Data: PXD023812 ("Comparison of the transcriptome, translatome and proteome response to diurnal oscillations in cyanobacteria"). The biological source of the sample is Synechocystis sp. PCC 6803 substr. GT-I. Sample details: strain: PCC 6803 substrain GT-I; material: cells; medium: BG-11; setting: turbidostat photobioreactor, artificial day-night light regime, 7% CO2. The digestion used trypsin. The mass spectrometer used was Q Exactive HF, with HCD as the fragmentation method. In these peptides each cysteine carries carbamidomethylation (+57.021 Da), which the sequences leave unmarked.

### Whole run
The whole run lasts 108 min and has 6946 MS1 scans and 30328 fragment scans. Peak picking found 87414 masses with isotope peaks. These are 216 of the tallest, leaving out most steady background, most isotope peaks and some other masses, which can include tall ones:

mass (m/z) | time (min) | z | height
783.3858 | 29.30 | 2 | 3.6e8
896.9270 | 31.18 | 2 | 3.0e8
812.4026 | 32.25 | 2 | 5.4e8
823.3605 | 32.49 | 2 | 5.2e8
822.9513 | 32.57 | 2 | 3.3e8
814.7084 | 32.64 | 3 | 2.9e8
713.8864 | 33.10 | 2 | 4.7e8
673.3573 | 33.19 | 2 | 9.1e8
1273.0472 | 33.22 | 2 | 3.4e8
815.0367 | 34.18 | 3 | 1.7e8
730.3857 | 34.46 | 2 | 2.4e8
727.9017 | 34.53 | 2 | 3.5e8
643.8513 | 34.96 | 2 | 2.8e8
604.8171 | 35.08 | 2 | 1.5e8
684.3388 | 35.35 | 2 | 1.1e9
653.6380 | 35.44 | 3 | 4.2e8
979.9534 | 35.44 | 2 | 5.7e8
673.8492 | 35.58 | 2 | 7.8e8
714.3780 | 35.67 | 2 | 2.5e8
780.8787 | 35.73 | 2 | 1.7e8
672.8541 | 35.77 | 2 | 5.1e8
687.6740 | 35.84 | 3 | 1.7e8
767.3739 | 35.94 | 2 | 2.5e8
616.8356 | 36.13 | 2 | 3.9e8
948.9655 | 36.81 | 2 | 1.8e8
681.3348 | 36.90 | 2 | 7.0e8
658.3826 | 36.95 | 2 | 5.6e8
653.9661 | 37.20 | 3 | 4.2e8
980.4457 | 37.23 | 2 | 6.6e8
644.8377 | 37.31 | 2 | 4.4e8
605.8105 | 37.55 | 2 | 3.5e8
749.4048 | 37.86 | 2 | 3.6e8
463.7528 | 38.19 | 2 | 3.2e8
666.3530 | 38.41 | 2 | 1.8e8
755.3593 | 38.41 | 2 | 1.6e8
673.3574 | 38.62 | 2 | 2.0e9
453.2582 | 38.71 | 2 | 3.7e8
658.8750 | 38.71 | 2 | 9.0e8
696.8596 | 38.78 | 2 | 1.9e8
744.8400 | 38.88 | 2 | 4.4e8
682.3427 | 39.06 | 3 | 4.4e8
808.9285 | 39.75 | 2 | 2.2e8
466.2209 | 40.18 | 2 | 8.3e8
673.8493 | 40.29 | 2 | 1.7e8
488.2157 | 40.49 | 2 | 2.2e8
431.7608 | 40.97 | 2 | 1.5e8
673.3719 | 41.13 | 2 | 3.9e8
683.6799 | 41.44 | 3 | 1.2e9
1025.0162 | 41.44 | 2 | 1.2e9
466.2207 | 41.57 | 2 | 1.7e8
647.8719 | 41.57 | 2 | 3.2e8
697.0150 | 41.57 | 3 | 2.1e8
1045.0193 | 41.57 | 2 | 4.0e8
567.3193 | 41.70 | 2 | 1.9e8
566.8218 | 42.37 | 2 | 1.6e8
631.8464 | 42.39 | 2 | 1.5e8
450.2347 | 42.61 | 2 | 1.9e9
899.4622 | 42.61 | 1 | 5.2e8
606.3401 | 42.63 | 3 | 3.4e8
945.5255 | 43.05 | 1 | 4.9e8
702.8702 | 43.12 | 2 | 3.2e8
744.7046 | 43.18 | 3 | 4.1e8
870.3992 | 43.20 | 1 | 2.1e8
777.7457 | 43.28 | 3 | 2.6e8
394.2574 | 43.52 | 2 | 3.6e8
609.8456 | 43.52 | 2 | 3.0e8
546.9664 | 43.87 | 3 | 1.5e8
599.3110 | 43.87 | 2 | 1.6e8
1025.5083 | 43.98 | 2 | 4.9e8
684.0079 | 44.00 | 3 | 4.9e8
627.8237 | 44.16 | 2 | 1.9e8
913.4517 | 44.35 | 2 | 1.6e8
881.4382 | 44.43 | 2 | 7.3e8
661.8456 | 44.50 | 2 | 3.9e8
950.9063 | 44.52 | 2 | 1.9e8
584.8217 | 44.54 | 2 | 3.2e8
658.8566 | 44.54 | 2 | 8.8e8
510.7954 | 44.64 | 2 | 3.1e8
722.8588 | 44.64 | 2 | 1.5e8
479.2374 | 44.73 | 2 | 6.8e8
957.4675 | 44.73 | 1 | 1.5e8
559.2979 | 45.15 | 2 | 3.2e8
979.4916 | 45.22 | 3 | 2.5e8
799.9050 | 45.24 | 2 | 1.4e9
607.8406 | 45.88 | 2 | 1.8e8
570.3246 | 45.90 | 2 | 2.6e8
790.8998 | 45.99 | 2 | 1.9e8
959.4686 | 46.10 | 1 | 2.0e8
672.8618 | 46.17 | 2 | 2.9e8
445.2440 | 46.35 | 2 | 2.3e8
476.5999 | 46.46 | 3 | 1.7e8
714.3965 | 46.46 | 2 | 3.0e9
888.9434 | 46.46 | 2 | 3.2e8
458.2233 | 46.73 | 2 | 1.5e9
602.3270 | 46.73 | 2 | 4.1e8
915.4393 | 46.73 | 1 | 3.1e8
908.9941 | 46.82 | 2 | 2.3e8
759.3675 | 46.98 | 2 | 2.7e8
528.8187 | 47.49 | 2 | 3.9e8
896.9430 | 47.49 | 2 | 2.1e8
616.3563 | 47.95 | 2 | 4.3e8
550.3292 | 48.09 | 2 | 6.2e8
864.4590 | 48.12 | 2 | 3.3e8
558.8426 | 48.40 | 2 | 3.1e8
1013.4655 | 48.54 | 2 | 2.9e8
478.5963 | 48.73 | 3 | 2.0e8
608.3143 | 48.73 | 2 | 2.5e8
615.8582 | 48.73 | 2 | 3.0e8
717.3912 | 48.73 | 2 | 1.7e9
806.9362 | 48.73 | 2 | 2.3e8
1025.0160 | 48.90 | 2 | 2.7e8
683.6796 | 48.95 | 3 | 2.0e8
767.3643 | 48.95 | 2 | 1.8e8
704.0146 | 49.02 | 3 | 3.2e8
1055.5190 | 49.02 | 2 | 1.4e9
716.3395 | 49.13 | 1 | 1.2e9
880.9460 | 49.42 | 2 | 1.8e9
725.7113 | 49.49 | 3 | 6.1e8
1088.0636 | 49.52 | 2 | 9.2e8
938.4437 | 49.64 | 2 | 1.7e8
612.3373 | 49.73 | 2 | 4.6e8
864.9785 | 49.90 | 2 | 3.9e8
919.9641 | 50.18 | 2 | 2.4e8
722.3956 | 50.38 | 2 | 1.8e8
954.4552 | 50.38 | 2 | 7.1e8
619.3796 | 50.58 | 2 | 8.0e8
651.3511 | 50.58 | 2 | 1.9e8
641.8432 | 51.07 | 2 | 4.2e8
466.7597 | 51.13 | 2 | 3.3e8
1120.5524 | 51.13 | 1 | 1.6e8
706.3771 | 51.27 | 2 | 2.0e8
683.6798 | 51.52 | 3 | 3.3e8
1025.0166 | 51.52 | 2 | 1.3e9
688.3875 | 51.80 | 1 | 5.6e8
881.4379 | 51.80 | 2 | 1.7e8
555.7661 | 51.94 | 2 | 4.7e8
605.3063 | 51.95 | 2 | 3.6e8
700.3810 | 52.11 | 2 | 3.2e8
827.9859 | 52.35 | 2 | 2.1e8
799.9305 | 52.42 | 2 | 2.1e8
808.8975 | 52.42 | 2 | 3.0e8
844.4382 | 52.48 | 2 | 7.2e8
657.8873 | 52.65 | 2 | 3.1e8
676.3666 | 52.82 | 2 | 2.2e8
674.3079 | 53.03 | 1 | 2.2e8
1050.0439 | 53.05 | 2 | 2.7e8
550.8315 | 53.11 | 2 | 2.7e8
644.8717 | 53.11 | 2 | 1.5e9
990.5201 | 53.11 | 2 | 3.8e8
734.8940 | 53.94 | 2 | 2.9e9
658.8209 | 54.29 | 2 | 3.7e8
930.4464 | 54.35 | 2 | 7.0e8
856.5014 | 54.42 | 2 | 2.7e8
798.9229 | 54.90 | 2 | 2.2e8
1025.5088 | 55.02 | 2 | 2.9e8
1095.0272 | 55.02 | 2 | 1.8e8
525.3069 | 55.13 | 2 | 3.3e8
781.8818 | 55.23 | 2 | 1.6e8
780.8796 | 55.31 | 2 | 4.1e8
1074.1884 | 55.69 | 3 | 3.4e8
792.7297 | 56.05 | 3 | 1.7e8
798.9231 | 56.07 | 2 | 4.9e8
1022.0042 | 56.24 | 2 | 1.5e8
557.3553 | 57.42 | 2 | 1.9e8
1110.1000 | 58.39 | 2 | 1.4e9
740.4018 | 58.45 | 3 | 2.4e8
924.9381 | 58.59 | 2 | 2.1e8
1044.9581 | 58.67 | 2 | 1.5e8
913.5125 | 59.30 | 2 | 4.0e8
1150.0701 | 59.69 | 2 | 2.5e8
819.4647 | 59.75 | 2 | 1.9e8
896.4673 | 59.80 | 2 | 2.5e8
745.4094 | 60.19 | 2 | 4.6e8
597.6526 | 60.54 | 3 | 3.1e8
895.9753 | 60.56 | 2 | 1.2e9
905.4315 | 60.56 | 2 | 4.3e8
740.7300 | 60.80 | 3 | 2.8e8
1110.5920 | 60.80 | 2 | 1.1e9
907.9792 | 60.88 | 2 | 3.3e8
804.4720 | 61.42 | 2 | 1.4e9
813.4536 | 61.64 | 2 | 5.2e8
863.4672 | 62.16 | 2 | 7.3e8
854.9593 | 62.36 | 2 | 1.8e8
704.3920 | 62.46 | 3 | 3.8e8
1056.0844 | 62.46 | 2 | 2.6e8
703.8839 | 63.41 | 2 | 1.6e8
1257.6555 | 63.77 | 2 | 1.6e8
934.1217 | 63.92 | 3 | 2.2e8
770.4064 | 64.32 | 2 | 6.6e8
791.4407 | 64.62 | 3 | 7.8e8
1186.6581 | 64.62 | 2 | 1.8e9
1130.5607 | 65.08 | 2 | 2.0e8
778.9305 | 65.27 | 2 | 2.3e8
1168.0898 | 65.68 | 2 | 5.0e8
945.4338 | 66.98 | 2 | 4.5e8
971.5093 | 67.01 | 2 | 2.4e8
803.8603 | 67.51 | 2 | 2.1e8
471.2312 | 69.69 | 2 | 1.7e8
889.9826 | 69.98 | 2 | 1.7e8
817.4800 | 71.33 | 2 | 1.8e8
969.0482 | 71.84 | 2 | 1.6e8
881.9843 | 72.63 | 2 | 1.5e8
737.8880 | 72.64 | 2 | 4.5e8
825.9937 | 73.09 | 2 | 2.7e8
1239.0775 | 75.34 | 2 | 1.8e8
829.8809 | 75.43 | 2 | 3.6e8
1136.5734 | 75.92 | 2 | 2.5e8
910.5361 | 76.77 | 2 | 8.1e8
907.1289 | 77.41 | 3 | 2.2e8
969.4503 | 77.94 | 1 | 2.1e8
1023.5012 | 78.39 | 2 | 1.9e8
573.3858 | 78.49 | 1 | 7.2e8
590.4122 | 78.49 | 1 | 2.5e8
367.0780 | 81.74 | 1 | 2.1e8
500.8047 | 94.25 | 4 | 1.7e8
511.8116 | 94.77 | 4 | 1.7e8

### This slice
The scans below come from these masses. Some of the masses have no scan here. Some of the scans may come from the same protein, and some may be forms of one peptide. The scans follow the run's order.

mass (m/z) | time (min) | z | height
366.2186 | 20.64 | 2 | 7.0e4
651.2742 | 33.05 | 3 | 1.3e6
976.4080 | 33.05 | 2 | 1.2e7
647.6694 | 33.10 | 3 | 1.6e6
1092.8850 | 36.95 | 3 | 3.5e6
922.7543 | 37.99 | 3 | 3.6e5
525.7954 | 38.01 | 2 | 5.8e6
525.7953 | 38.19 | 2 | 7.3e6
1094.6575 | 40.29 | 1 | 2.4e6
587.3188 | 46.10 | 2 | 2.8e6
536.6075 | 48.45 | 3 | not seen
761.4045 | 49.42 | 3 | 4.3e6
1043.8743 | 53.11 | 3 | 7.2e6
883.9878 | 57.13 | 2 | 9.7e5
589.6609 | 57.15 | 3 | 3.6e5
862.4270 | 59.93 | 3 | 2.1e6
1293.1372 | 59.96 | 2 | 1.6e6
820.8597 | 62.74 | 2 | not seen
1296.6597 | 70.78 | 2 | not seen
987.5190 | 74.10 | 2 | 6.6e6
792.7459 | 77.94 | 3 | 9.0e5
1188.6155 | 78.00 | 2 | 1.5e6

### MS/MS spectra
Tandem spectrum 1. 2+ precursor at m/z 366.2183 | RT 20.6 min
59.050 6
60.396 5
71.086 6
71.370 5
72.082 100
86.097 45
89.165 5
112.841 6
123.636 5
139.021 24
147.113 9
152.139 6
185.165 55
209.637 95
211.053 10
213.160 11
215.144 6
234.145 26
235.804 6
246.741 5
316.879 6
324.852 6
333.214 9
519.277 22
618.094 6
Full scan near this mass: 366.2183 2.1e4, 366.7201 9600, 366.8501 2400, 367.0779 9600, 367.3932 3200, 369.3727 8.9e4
Call: VLADVSK (0.90)
From: Sll1106 protein (sll1106, P74720)
Annotated peaks:
y1	147.113
y2	234.145
y3	333.214
y5	519.277
b2	213.160
a2	185.165
immonium V	72.082
immonium L/I	86.097

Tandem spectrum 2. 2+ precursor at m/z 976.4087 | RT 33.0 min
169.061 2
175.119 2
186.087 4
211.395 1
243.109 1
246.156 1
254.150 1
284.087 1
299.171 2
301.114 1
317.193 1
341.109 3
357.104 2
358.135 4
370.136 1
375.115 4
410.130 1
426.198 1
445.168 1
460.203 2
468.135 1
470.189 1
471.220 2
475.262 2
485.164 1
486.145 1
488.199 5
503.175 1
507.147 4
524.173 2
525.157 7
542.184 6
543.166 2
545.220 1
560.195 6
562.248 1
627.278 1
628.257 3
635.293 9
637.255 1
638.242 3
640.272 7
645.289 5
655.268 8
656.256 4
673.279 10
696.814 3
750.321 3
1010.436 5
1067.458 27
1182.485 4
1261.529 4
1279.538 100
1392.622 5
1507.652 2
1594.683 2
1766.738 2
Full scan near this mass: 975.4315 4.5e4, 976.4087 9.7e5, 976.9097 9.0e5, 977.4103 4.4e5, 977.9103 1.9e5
Call: GQGDSDIPDGPYDCGTAAR (0.99)
From: Sll1305 protein (sll1305, P73598)
Annotated peaks:
y1	175.119
y2	246.156
y3	317.193
y5	475.262
y6	635.293
y7	750.321
y9	1010.436
y10	1067.458
y11	1182.485
y12	1279.538
y12 2+	640.272
y13	1392.622
y13 2+	696.814
y14	1507.652
y15	1594.683
y17	1766.738
b2	186.087
b3	243.109
b4	358.135
b5	445.168
b6	560.195
b7	673.279
y12-H2O	1261.529
b2-NH3	169.061
b4-NH3	341.109
b6-H2O	542.184
b6-NH3	543.166
b7-H2O	655.268
b7-NH3	656.256
a7	645.289
int. QGD	301.114
int. GDSD	375.115

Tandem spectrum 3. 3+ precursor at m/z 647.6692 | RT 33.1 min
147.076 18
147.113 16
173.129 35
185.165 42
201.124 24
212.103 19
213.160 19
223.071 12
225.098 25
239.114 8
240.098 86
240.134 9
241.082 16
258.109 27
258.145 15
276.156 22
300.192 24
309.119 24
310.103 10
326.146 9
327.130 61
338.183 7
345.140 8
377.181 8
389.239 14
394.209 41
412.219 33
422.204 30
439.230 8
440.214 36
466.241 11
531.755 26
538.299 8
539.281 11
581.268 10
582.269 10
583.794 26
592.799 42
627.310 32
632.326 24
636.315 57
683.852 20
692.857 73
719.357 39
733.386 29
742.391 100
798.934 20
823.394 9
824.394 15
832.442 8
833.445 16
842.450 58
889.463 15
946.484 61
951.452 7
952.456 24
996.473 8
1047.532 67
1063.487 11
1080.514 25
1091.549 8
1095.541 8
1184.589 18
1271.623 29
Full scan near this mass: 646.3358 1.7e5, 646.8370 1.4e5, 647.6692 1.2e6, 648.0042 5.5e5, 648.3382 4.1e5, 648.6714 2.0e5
Call: EQSIVISHTGGLSGGEIEK (0.99)
From: Chaperone protein dnaK1 (dnaK1, Q55154)
Annotated peaks:
y1	147.113
y2	276.156
y3	389.239
y6	632.326
y7	719.357
y8	832.442
y9	889.463
y10	946.484
y11	1047.532
y12	1184.589
y12 2+	592.799
y13	1271.623
y13 2+	636.315
y14 2+	692.857
y15 2+	742.391
y16 2+	798.934
y17 2+	842.450
b2	258.109
b3	345.140
b14 2+	683.852
y2-H2O	258.145
y12-H2O 2+	583.794
y13-H2O 2+	627.310
y15-H2O 2+	733.386
y17-H2O 2+	833.445
b2-H2O	240.098
b2-NH3	241.082
b3-H2O	327.130
b4-H2O	440.214
b5-H2O	539.281
b11-H2O	1091.549
int. SI-CO	173.129
int. SI	201.124
int. SH	225.098
int. HT	239.114
int. SIV	300.192
int. SHT	326.146
int. ISH	338.183
int. ISHT	439.230
Likely co-fragmented peptide: VIQQELDAYGR (2+), giving b2 213.160, y4 466.241, y5 581.268, y7 823.394, y8 951.452

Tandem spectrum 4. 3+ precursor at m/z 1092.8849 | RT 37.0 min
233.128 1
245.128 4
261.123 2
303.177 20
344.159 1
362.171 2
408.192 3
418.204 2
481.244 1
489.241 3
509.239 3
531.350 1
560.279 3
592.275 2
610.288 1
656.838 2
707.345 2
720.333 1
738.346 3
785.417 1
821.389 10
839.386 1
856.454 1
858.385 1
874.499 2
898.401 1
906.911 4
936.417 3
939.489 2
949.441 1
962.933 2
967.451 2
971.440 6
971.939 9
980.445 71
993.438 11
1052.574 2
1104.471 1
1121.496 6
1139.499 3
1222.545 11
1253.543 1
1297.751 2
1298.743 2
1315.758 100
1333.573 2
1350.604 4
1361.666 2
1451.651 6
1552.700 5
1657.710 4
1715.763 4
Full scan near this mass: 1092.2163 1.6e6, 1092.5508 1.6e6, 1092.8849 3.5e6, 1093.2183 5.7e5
Call: SEVFSTAVDGQTSVEIHVIQGERAMARDNK picked at isotope +2 (0.60)
From: Chaperone protein dnaK1 (dnaK1, Q55154), if the peptide is right
Annotated peaks:
y8 2+	481.244
b8	821.389
b9	936.417
b10	993.438
b11	1121.496
b12	1222.545
b11-NH3	1104.471

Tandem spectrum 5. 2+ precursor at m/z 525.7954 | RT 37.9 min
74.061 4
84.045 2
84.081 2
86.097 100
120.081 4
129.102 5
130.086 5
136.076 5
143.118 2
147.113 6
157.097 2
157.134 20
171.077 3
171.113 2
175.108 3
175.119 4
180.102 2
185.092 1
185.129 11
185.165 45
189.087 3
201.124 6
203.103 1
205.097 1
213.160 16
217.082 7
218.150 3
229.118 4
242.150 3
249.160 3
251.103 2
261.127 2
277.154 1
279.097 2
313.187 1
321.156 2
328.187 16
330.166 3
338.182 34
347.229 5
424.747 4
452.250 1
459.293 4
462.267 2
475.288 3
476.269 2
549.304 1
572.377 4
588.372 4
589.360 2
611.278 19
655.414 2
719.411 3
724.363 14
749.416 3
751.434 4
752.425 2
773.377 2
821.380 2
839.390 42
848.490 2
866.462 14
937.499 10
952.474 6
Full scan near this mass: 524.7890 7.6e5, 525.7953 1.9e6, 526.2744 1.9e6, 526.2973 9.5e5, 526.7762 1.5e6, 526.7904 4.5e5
Call: TTPSIVGFTK (0.90)
From: Chaperone protein dnaK1 (dnaK1, Q55154)
Annotated peaks:
y1	147.113
y4	452.250
y7	751.434
y8	848.490
y8 2+	424.747
b2	203.103
y1-H2O	129.102
y1-NH3	130.086
b2-H2O	185.092
a1	74.061
a2	175.108
immonium K-NH3	84.081
immonium L/I	86.097
immonium F	120.081
Likely co-fragmented peptide: VLDLSADYR (2+), giving y1 175.119, b2 213.160, b3 328.187, y2 338.182, y5 611.278, y6 724.363, y7 839.390, y8 952.474

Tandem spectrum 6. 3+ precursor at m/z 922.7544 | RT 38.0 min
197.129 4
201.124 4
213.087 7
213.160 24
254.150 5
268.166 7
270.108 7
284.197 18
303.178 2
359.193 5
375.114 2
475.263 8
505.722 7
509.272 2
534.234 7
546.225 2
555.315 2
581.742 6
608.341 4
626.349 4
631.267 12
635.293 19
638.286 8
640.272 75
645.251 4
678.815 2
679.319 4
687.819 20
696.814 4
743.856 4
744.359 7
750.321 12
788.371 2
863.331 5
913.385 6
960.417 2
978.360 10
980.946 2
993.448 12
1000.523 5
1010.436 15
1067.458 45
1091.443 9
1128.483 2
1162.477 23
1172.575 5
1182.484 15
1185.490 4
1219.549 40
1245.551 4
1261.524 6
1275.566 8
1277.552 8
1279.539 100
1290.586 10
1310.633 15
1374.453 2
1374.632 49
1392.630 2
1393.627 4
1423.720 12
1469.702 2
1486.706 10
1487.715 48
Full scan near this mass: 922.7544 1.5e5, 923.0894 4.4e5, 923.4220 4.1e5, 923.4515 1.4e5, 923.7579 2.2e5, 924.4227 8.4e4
Compared with scan 2, the neutral mass is about 814.44 Da heavier. The peaks in common include scan 2's y7, y9, y10, y11, y12, y12 2+, y13 and y13 2+. Moved by the same mass: scan 2's b2 to 1000.523 (b9 here), b4 to 1172.575 (b11 here), b6 to 1374.632 (b13 here), b7 to 1487.715 (b14 here).
Call: VIALDM(+15.99)RGQGDSDIPDGPYDCGTAAR (0.99)
From: Sll1305 protein (sll1305, P73598)
Annotated peaks:
y5	475.263
y6	635.293
y7	750.321
y8	913.385
y9	1010.436
y9 2+	505.722
y10	1067.458
y10 2+	534.234
y11	1182.484
y12	1279.539
y12 2+	640.272
y13	1392.630
y13 2+	696.814
y22 2+	1185.490
y24 2+	1277.552
b2	213.160
b3	284.197
b9	1000.523
b11	1172.575
b13	1374.632
b13 2+	687.819
b14	1487.715
b14 2+	744.359
y12-H2O	1261.524
y12-H2O 2+	631.267
y24-CH4SO 2+	1245.551
b13-CH4SO	1310.633
b13-H2O 2+	678.815
b14-CH4SO	1423.720
b14-H2O	1469.702
int. PD	213.087
int. PDG	270.108
int. GDSD	375.114
int. PDGPYD	645.251
Likely co-fragmented peptide: VTASPVAPEPGEFTDAEK (2+), giving b2 201.124, b4 359.193, b6 555.315, b7 626.349, y9 993.448, y11 1219.549, y12 1290.586, y14 1486.706

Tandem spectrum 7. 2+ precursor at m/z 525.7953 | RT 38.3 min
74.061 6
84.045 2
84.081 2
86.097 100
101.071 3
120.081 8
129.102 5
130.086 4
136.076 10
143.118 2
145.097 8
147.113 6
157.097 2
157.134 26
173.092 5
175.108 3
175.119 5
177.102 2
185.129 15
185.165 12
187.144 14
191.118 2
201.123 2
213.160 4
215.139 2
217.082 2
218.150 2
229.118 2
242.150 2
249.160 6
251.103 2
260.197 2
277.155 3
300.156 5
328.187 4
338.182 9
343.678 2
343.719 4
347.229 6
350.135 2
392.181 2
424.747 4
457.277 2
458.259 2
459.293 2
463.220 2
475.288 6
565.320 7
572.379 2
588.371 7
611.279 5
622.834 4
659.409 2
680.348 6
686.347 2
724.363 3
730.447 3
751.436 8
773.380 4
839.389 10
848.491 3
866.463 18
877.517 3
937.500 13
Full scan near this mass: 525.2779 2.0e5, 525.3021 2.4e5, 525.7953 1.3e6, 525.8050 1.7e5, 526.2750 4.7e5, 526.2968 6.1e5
Same precursor as scan 5 and at about the same time. The peaks in common include that scan's y1, y7, y8 and y8 2+.
Call: TTPSIVGFTK (0.90)
From: Chaperone protein dnaK1 (dnaK1, Q55154)
Annotated peaks:
y1	147.113
y7	751.436
y8	848.491
y8 2+	424.747
b3	300.156
y1-H2O	129.102
y1-NH3	130.086
a1	74.061
a2	175.108
immonium K-NH3	84.081
immonium L/I	86.097
immonium F	120.081
Likely co-fragmented peptide: VLDLSADYR (2+), giving y1 175.119, b2 213.160, b3 328.187, y2 338.182, y5 611.279, y6 724.363, y7 839.389

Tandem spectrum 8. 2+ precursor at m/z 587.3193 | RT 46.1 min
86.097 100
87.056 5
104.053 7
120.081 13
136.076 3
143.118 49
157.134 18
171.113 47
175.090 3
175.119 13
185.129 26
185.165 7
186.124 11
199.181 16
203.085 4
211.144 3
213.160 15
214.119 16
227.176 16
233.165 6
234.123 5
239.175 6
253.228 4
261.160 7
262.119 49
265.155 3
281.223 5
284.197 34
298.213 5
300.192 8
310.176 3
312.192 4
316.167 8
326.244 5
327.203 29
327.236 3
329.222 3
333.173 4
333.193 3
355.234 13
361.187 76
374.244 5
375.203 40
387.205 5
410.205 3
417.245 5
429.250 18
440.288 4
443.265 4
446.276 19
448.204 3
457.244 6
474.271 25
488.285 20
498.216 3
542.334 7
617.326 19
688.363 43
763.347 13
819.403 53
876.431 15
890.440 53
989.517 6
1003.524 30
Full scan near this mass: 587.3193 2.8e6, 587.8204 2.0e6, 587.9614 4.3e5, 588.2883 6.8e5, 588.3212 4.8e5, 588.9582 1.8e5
Call: AVLAMAEALER (0.99)
From: Gamma-glutamyl phosphate reductase 2 (proA2, Q55167)
Annotated peaks:
y1	175.119
y3	417.245
y4	488.285
y5	617.326
y6	688.363
y7	819.403
y7 2+	410.205
y8	890.440
y9	1003.524
b2	171.113
b3	284.197
b4	355.234
a2	143.118
int. LA-CO	157.134
int. AM-CO	175.090
int. LA	185.129
int. VL-CO	185.165
int. AM	203.085
int. VL	213.160
int. LAM	316.167
int. LAMA	387.205
immonium L/I	86.097
immonium M	104.053

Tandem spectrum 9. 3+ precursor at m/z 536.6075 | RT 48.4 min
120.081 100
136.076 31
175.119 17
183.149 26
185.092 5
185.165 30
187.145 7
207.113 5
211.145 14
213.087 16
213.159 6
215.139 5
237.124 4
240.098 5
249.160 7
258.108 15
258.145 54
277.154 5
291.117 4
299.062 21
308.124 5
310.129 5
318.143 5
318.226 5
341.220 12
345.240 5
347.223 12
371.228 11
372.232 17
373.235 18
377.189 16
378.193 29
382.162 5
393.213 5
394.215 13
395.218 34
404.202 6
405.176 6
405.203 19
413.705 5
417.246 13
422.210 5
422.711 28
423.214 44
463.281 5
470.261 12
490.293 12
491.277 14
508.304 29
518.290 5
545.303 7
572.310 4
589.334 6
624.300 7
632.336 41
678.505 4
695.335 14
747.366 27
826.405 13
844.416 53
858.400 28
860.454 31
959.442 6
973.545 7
Call: VIQEFFPDSQLER (0.99)
From: Chaperone protein dnaK1 (dnaK1, Q55154)
Annotated peaks:
y1	175.119
y3	417.246
y4	545.303
y5	632.336
y6	747.366
y7	844.416
y7 2+	422.711
b2	213.159
b3	341.220
b4	470.261
y7-H2O	826.405
y7-H2O 2+	413.705
b8-NH3	959.442
a2	185.165
int. QEF	405.176
immonium F	120.081

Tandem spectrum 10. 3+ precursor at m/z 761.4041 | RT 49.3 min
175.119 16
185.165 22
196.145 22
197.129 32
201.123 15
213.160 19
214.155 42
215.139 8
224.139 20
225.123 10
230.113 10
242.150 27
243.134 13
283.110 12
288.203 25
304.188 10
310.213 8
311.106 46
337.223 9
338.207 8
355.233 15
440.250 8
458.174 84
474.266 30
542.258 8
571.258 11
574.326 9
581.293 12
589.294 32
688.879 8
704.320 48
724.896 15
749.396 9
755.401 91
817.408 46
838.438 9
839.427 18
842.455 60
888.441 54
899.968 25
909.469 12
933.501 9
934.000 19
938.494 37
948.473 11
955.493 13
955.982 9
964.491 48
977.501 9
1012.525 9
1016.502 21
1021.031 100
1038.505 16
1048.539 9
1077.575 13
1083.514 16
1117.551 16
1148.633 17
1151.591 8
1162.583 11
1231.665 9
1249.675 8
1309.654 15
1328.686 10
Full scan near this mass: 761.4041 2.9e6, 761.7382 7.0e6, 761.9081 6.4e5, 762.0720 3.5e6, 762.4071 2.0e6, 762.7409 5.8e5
Call: QLLEDTRVPLTQALDDGEIR (0.99)
From: Chaperone protein dnaK1 (dnaK1, Q55154)
Annotated peaks:
y1	175.119
y2	288.203
y4	474.266
y5	589.294
y6	704.320
y7	817.408
y8	888.441
y9	1016.502
y10	1117.551
y15 2+	842.455
y16 2+	899.968
y17 2+	964.491
y18 2+	1021.031
y19 2+	1077.575
b2	242.150
b3	355.233
y17-H2O 2+	955.493
y17-NH3 2+	955.982
y18-NH3 2+	1012.525
b2-H2O	224.139
b2-NH3	225.123
b3-H2O	337.223
b3-NH3	338.207
b5-H2O	581.293
b7-H2O	838.438
b7-NH3	839.427
b8-NH3	938.494
b10-NH3	1148.633
b10-H2O 2+	574.326
b11-NH3	1249.675
b12-H2O 2+	688.879
b13-NH3 2+	724.896
a2	214.155
precursor-H2O 3+	755.401
int. VP	197.129
int. LT	215.139
int. TQ	230.113
int. LE	243.134
int. VPL	310.213
int. PLTQ	440.250
Likely co-fragmented peptide: LVFNANLQEFAQK (2+), giving b2 213.160, y8 977.501, y9 1048.539, y10 1162.583, y11 1309.654

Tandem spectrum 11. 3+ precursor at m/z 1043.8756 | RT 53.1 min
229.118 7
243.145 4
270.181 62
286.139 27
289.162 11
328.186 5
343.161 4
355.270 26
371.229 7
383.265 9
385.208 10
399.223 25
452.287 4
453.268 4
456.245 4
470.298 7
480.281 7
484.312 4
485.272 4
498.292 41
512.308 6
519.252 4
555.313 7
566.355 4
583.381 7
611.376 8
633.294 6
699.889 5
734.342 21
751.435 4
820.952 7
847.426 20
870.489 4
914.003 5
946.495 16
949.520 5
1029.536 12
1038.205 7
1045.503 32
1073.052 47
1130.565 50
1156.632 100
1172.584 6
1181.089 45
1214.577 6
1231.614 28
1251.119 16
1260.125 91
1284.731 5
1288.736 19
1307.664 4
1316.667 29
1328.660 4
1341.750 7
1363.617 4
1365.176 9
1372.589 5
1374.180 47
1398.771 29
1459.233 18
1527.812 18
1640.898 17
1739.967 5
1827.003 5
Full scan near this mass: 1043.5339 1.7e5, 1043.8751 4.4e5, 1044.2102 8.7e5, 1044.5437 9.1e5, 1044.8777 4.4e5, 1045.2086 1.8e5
Call: VIGIDLGTTN(+0.98)SCASVLEGGKPIVITNTEGGR (0.99)
From: Chaperone protein dnaK1 (dnaK1, Q55154)
Annotated peaks:
y3	289.162
y5	519.252
y6	633.294
y7	734.342
y8	847.426
y9	946.495
y11	1156.632
y12	1284.731
y13	1341.750
y14	1398.771
y14 2+	699.889
y15	1527.812
y16	1640.898
y16 2+	820.952
y17	1739.967
y18	1827.003
y18 2+	914.003
y19 2+	949.520
y20 2+	1029.536
y21 2+	1073.052
y22 2+	1130.565
y23 2+	1181.089
y24 2+	1231.614
y25 2+	1260.125
y26 2+	1316.667
y27 2+	1374.180
y29 2+	1459.233
b3	270.181
b4	383.265
b5	498.292
b6	611.376
b9	870.489
y23-NH3 2+	1172.584
y25-H2O 2+	1251.119
y26-H2O 2+	1307.664
y27-H2O 2+	1365.176
b5-H2O	480.281
b8-H2O	751.435
b12-H2O	1214.577
a4	355.270
a5	470.298
a6	583.381
precursor-NH3 3+	1038.205
int. ID	229.118
int. GGK	243.145
int. GID	286.139
int. ASVL	371.229
int. IGID	399.223

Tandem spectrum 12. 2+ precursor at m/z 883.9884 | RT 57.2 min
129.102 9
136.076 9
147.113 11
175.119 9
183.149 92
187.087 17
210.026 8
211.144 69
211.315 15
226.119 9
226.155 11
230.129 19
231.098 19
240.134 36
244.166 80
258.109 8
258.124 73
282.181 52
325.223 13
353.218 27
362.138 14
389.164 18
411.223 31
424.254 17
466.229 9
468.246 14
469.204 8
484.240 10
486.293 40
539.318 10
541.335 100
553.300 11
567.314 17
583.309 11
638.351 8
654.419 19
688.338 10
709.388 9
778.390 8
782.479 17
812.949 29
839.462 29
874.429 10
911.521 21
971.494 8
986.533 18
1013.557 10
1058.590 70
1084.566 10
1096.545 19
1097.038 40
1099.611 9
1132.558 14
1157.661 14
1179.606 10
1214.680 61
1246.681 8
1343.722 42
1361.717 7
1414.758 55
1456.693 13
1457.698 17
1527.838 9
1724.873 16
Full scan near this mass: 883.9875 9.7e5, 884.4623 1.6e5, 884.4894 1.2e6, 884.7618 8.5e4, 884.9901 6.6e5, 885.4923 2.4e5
Call: AAPIAEGVFEQLPSLPK (0.99)
From: mannose-1-phosphate guanylyltransferase (rfbM, P74172)
Annotated peaks:
y1	147.113
y2	244.166
y5	541.335
y6	654.419
y7	782.479
y8	911.521
y9	1058.590
y10	1157.661
y11	1214.680
y12	1343.722
y13	1414.758
y14	1527.838
y15 2+	812.949
b3	240.134
b4	353.218
b5	424.254
b6	553.300
b8	709.388
y1-H2O	129.102
y2-H2O	226.155
y16-H2O 2+	839.462
a4	325.223
int. PI-CO	183.149
int. PI	211.144
int. EQ	258.109
int. API	282.181
int. PIAE	411.223
int. EQLP	468.246
int. PIAEGV	567.314

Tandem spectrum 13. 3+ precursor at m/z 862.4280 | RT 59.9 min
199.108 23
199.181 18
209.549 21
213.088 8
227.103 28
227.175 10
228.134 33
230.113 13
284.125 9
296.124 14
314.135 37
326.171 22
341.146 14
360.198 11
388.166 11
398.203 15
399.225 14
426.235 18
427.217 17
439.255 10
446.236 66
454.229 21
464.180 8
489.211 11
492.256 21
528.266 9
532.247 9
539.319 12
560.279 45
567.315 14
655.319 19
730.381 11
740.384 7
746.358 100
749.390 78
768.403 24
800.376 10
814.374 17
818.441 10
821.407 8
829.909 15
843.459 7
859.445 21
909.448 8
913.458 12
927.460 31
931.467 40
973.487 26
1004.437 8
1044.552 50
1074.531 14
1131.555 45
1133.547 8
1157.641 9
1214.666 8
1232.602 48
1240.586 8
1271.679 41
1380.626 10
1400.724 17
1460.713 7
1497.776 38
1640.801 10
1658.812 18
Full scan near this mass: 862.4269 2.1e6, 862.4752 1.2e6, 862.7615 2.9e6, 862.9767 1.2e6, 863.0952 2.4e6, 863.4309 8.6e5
Call: VQCTPDLLPTDITGTNIWNPSSR (0.99)
From: MoxR protein (moxR, Q55419)
Annotated peaks:
y4	446.236
y5	560.279
y6	746.358
y7	859.445
y8	973.487
y9	1074.531
y10	1131.555
y11	1232.602
y13	1460.713
y15	1658.812
y15 2+	829.909
b2	228.134
b3	388.166
b4	489.211
b7	814.374
b8	927.460
b11	1240.586
y15-H2O	1640.801
b8-H2O	909.448
int. TP	199.108
int. PD	213.088
int. TPD-H2O	296.124
int. TPD	314.135
int. PDL	326.171
int. TPDL	427.217
int. PDLL	439.255
int. PTDIT	528.266
Likely co-fragmented peptide: ILPEGGILYLYGPYR (2+), giving b2 227.175, y4 492.256, b6 567.315, y5 655.319, y6 768.403, y7 931.467, y8 1044.552, y9 1157.641, y11 1271.679, y12 1400.724, y13 1497.776

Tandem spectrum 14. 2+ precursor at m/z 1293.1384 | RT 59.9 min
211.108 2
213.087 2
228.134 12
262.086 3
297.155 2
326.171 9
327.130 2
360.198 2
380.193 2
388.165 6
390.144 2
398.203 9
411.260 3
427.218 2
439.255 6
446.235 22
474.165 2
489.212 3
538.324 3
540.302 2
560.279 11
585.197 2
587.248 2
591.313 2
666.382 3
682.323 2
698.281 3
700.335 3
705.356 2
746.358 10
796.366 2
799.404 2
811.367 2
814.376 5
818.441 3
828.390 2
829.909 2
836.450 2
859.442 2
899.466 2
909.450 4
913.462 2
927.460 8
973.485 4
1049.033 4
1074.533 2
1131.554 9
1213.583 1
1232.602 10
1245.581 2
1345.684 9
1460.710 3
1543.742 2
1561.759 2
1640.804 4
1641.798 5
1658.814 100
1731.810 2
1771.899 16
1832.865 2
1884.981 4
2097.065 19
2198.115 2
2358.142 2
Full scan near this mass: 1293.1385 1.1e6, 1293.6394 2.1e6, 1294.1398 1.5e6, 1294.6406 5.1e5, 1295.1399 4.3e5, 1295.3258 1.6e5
Same neutral mass as scan 13, at another charge and at about the same time. Shared peaks include that scan's y7, y8, y9, y10, y11, y13, y15 and y15 2+.
Call: VQCTPDLLPTDITGTNIWNPSSR (0.99)
From: MoxR protein (moxR, Q55419)
Annotated peaks:
y4	446.235
y5	560.279
y6	746.358
y7	859.442
y8	973.485
y9	1074.533
y10	1131.554
y11	1232.602
y12	1345.684
y13	1460.710
y14	1561.759
y15	1658.814
y15 2+	829.909
y16	1771.899
y17	1884.981
y19	2097.065
y19 2+	1049.033
y20	2198.115
y21	2358.142
b2	228.134
b3	388.165
b4	489.212
b7	814.376
b8	927.460
y14-H2O	1543.742
y15-H2O	1640.804
y15-NH3	1641.798
b2-NH3	211.108
b7-H2O	796.366
b8-H2O	909.450
a8	899.466
int. PD	213.087
int. CT	262.086
int. PDL	326.171
int. QCT	390.144
int. TPDL	427.218
int. PDLL	439.255
int. CTPD	474.165

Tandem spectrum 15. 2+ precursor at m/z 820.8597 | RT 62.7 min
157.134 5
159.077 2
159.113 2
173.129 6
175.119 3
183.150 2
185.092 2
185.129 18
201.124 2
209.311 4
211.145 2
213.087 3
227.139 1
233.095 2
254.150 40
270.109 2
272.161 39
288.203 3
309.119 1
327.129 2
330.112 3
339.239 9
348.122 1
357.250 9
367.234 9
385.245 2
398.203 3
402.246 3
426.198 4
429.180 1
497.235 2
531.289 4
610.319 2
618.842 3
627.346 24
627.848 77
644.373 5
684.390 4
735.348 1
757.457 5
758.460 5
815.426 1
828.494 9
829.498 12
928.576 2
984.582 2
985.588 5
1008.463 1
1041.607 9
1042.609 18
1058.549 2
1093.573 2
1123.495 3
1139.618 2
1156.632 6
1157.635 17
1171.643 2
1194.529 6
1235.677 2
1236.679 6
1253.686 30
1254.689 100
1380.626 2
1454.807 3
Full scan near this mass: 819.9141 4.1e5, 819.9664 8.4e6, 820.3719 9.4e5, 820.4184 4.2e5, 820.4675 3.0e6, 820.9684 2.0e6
Call: EMSVADCLCEWLK (0.90)
From: Gamma-glutamyl phosphate reductase 2 (proA2, Q55167)
Annotated peaks:
y5	735.348
y7	1008.463
y8	1123.495
y9	1194.529
y11	1380.626
b3	348.122
b3-H2O	330.112
b4-H2O	429.180
a2	233.095

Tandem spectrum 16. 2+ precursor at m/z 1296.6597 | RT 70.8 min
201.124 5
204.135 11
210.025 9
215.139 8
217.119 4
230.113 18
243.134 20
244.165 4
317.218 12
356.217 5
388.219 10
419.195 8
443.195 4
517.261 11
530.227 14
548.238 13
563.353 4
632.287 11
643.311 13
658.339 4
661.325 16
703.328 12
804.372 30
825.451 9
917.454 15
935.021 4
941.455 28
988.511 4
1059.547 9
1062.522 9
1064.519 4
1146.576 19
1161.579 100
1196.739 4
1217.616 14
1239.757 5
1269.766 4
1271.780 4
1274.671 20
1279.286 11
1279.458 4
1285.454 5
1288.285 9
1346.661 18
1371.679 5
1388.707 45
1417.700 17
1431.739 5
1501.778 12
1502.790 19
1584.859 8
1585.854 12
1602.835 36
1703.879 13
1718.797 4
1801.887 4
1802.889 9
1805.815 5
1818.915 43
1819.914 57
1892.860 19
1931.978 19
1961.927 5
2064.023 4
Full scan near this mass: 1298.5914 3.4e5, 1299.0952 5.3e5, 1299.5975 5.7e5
Call: IELSSMLN(+0.98)TTINLPFITADESGPK (0.90)
From: Chaperone protein dnaK1 (dnaK1, Q55154)
Annotated peaks:
y2	244.165
y4	388.219
y5	517.261
y6	632.287
y7	703.328
y8	804.372
y9	917.454
y10	1064.519
y11	1161.579
y12	1274.671
y13	1388.707
y14	1501.778
y15	1602.835
y16	1703.879
y17	1818.915
y18	1931.978
b2	243.134
b3	356.217
b6	661.325
b13	1431.739
y13-NH3	1371.679
y17-NH3	1801.887
b6-H2O	643.311
a2	215.139
int. LS	201.124
int. LSSM	419.195
y14 13C	1502.790
y17 13C	1819.914

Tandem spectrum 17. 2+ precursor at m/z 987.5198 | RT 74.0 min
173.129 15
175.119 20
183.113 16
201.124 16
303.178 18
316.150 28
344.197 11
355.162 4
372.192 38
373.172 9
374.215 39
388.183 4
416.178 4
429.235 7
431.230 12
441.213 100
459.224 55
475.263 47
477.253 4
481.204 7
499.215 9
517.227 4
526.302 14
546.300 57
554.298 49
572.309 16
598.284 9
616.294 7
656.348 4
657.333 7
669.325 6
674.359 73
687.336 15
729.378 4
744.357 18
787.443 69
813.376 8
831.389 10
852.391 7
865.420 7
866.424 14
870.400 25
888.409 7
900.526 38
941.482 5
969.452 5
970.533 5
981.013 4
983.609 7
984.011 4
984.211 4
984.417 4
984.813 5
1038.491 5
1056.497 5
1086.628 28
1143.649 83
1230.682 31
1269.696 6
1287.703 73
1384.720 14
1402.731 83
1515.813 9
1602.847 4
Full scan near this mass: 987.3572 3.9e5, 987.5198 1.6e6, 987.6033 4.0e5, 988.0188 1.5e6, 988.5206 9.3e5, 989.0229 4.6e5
Call: (-17.03)-QFLSLDGSGVSLLQATAQR (0.99)
From: mannose-1-phosphate guanylyltransferase (rfbM, P74172)
Annotated peaks:
y1	175.119
y2	303.178
y3	374.215
y4	475.263
y5	546.300
y6	674.359
y7	787.443
y8	900.526
y10	1086.628
y11	1143.649
y12	1230.682
y13	1287.703
y14	1402.731
y15	1515.813
y16	1602.847
b3	372.192
b4	459.224
b5	572.309
b6	687.336
b7	744.357
b8	831.389
b9	888.409
y6-H2O	656.348
y6-NH3	657.333
y9-NH3	970.533
y13-H2O	1269.696
y14-H2O	1384.720
b3-NH3	355.162
b4-H2O	441.213
b5-H2O	554.298
b6-H2O	669.325
b8-H2O	813.376
b9-H2O	870.400
b11-H2O	1056.497
a3	344.197
a4	431.230
int. LS-CO	173.129
int. LS-H2O	183.113
int. LS	201.124
int. SLD	316.150
int. SLDG	373.172
int. LSLD	429.235

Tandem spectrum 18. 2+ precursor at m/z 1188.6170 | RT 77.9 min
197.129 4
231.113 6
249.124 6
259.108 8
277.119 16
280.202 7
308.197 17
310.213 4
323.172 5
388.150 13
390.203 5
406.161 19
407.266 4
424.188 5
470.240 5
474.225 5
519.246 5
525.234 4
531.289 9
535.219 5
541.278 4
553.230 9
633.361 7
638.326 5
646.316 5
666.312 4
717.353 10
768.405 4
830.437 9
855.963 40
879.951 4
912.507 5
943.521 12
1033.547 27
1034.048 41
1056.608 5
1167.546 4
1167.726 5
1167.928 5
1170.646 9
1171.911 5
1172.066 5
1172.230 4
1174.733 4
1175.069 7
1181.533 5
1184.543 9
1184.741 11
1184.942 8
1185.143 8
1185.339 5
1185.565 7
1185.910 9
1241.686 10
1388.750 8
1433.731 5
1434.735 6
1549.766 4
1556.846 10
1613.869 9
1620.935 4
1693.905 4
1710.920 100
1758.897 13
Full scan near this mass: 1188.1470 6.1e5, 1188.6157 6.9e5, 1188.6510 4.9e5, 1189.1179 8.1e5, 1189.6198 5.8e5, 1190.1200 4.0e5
Call: EFEFLPGPAFANILLADEINR (0.99)
From: MoxR protein (moxR, Q55419)
Annotated peaks:
y4	531.289
y5	646.316
y6	717.353
y7	830.437
y8	943.521
y9	1056.608
y10	1170.646
y11	1241.686
y12	1388.750
y14	1556.846
y15	1613.869
y16	1710.920
y16 2+	855.963
y17 2+	912.507
b2	277.119
b3	406.161
b4	553.230
b5	666.312
y16-NH3	1693.905
b2-H2O	259.108
b3-H2O	388.150
b4-H2O	535.219
a2	249.124
a4	525.234
int. PGPA	323.172
int. EFL	390.203
int. FEF	424.188
int. PGPAF	470.240
int. PGPAFA	541.278

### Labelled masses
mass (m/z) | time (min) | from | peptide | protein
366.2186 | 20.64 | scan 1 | VLADVSK | Sll1106 protein (P74720)
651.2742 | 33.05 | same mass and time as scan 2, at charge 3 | GQGDSDIPDGPYDCGTAAR | Sll1305 protein (P73598)
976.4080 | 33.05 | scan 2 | GQGDSDIPDGPYDCGTAAR | Sll1305 protein (P73598)
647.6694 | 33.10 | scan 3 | EQSIVISHTGGLSGGEIEK | dnaK1
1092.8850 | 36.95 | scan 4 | SEVFSTAVDGQTSVEIHVIQGERAMARDNK picked at isotope +2 (uncertain) | dnaK1, if the peptide is right
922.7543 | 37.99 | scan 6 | VIALDM(+15.99)RGQGDSDIPDGPYDCGTAAR | Sll1305 protein (P73598)
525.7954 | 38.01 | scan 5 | TTPSIVGFTK | dnaK1
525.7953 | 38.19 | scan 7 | TTPSIVGFTK | dnaK1
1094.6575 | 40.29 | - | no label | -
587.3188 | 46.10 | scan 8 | AVLAMAEALER | proA2
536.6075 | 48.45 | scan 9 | VIQEFFPDSQLER | dnaK1
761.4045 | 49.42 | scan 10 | QLLEDTRVPLTQALDDGEIR | dnaK1
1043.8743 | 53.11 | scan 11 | VIGIDLGTTN(+0.98)SCASVLEGGKPIVITNTEGGR | dnaK1
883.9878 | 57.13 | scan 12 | AAPIAEGVFEQLPSLPK | rfbM
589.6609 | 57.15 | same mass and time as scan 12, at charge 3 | AAPIAEGVFEQLPSLPK | rfbM
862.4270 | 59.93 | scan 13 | VQCTPDLLPTDITGTNIWNPSSR | moxR
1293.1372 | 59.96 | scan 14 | VQCTPDLLPTDITGTNIWNPSSR | moxR
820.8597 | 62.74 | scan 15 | EMSVADCLCEWLK | proA2
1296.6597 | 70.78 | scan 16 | IELSSMLN(+0.98)TTINLPFITADESGPK | dnaK1
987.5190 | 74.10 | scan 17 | (-17.03)-QFLSLDGSGVSLLQATAQR | rfbM
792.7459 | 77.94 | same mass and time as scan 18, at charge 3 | EFEFLPGPAFANILLADEINR | moxR
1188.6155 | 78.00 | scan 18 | EFEFLPGPAFANILLADEINR | moxR

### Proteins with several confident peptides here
- Scans 2 and 6: 2 peptides of Sll1305 protein (sll1305, P73598). These scans cover residues 63-88 of its 295 residues.
- Scans 3, 5, 7, 9, 10, 11 and 16: 6 peptides of Chaperone protein dnaK1 (dnaK1, Q55154). These scans cover residues 4-44, 265-288, 305-324, 346-358 and 491-509 of its 692 residues. Scan 4 may belong here too.
- Scans 8 and 15: 2 peptides of Gamma-glutamyl phosphate reductase 2 (proA2, Q55167). These scans cover residues 35-45 and 63-75 of its 420 residues.
- Scans 12 and 17: 2 peptides of mannose-1-phosphate guanylyltransferase (rfbM, P74172). These scans cover residues 43-61 and 77-93 of its 367 residues.
- Scans 13, 14 and 18: 2 peptides of MoxR protein (moxR, Q55419). These scans cover residues 64-107 of its 303 residues.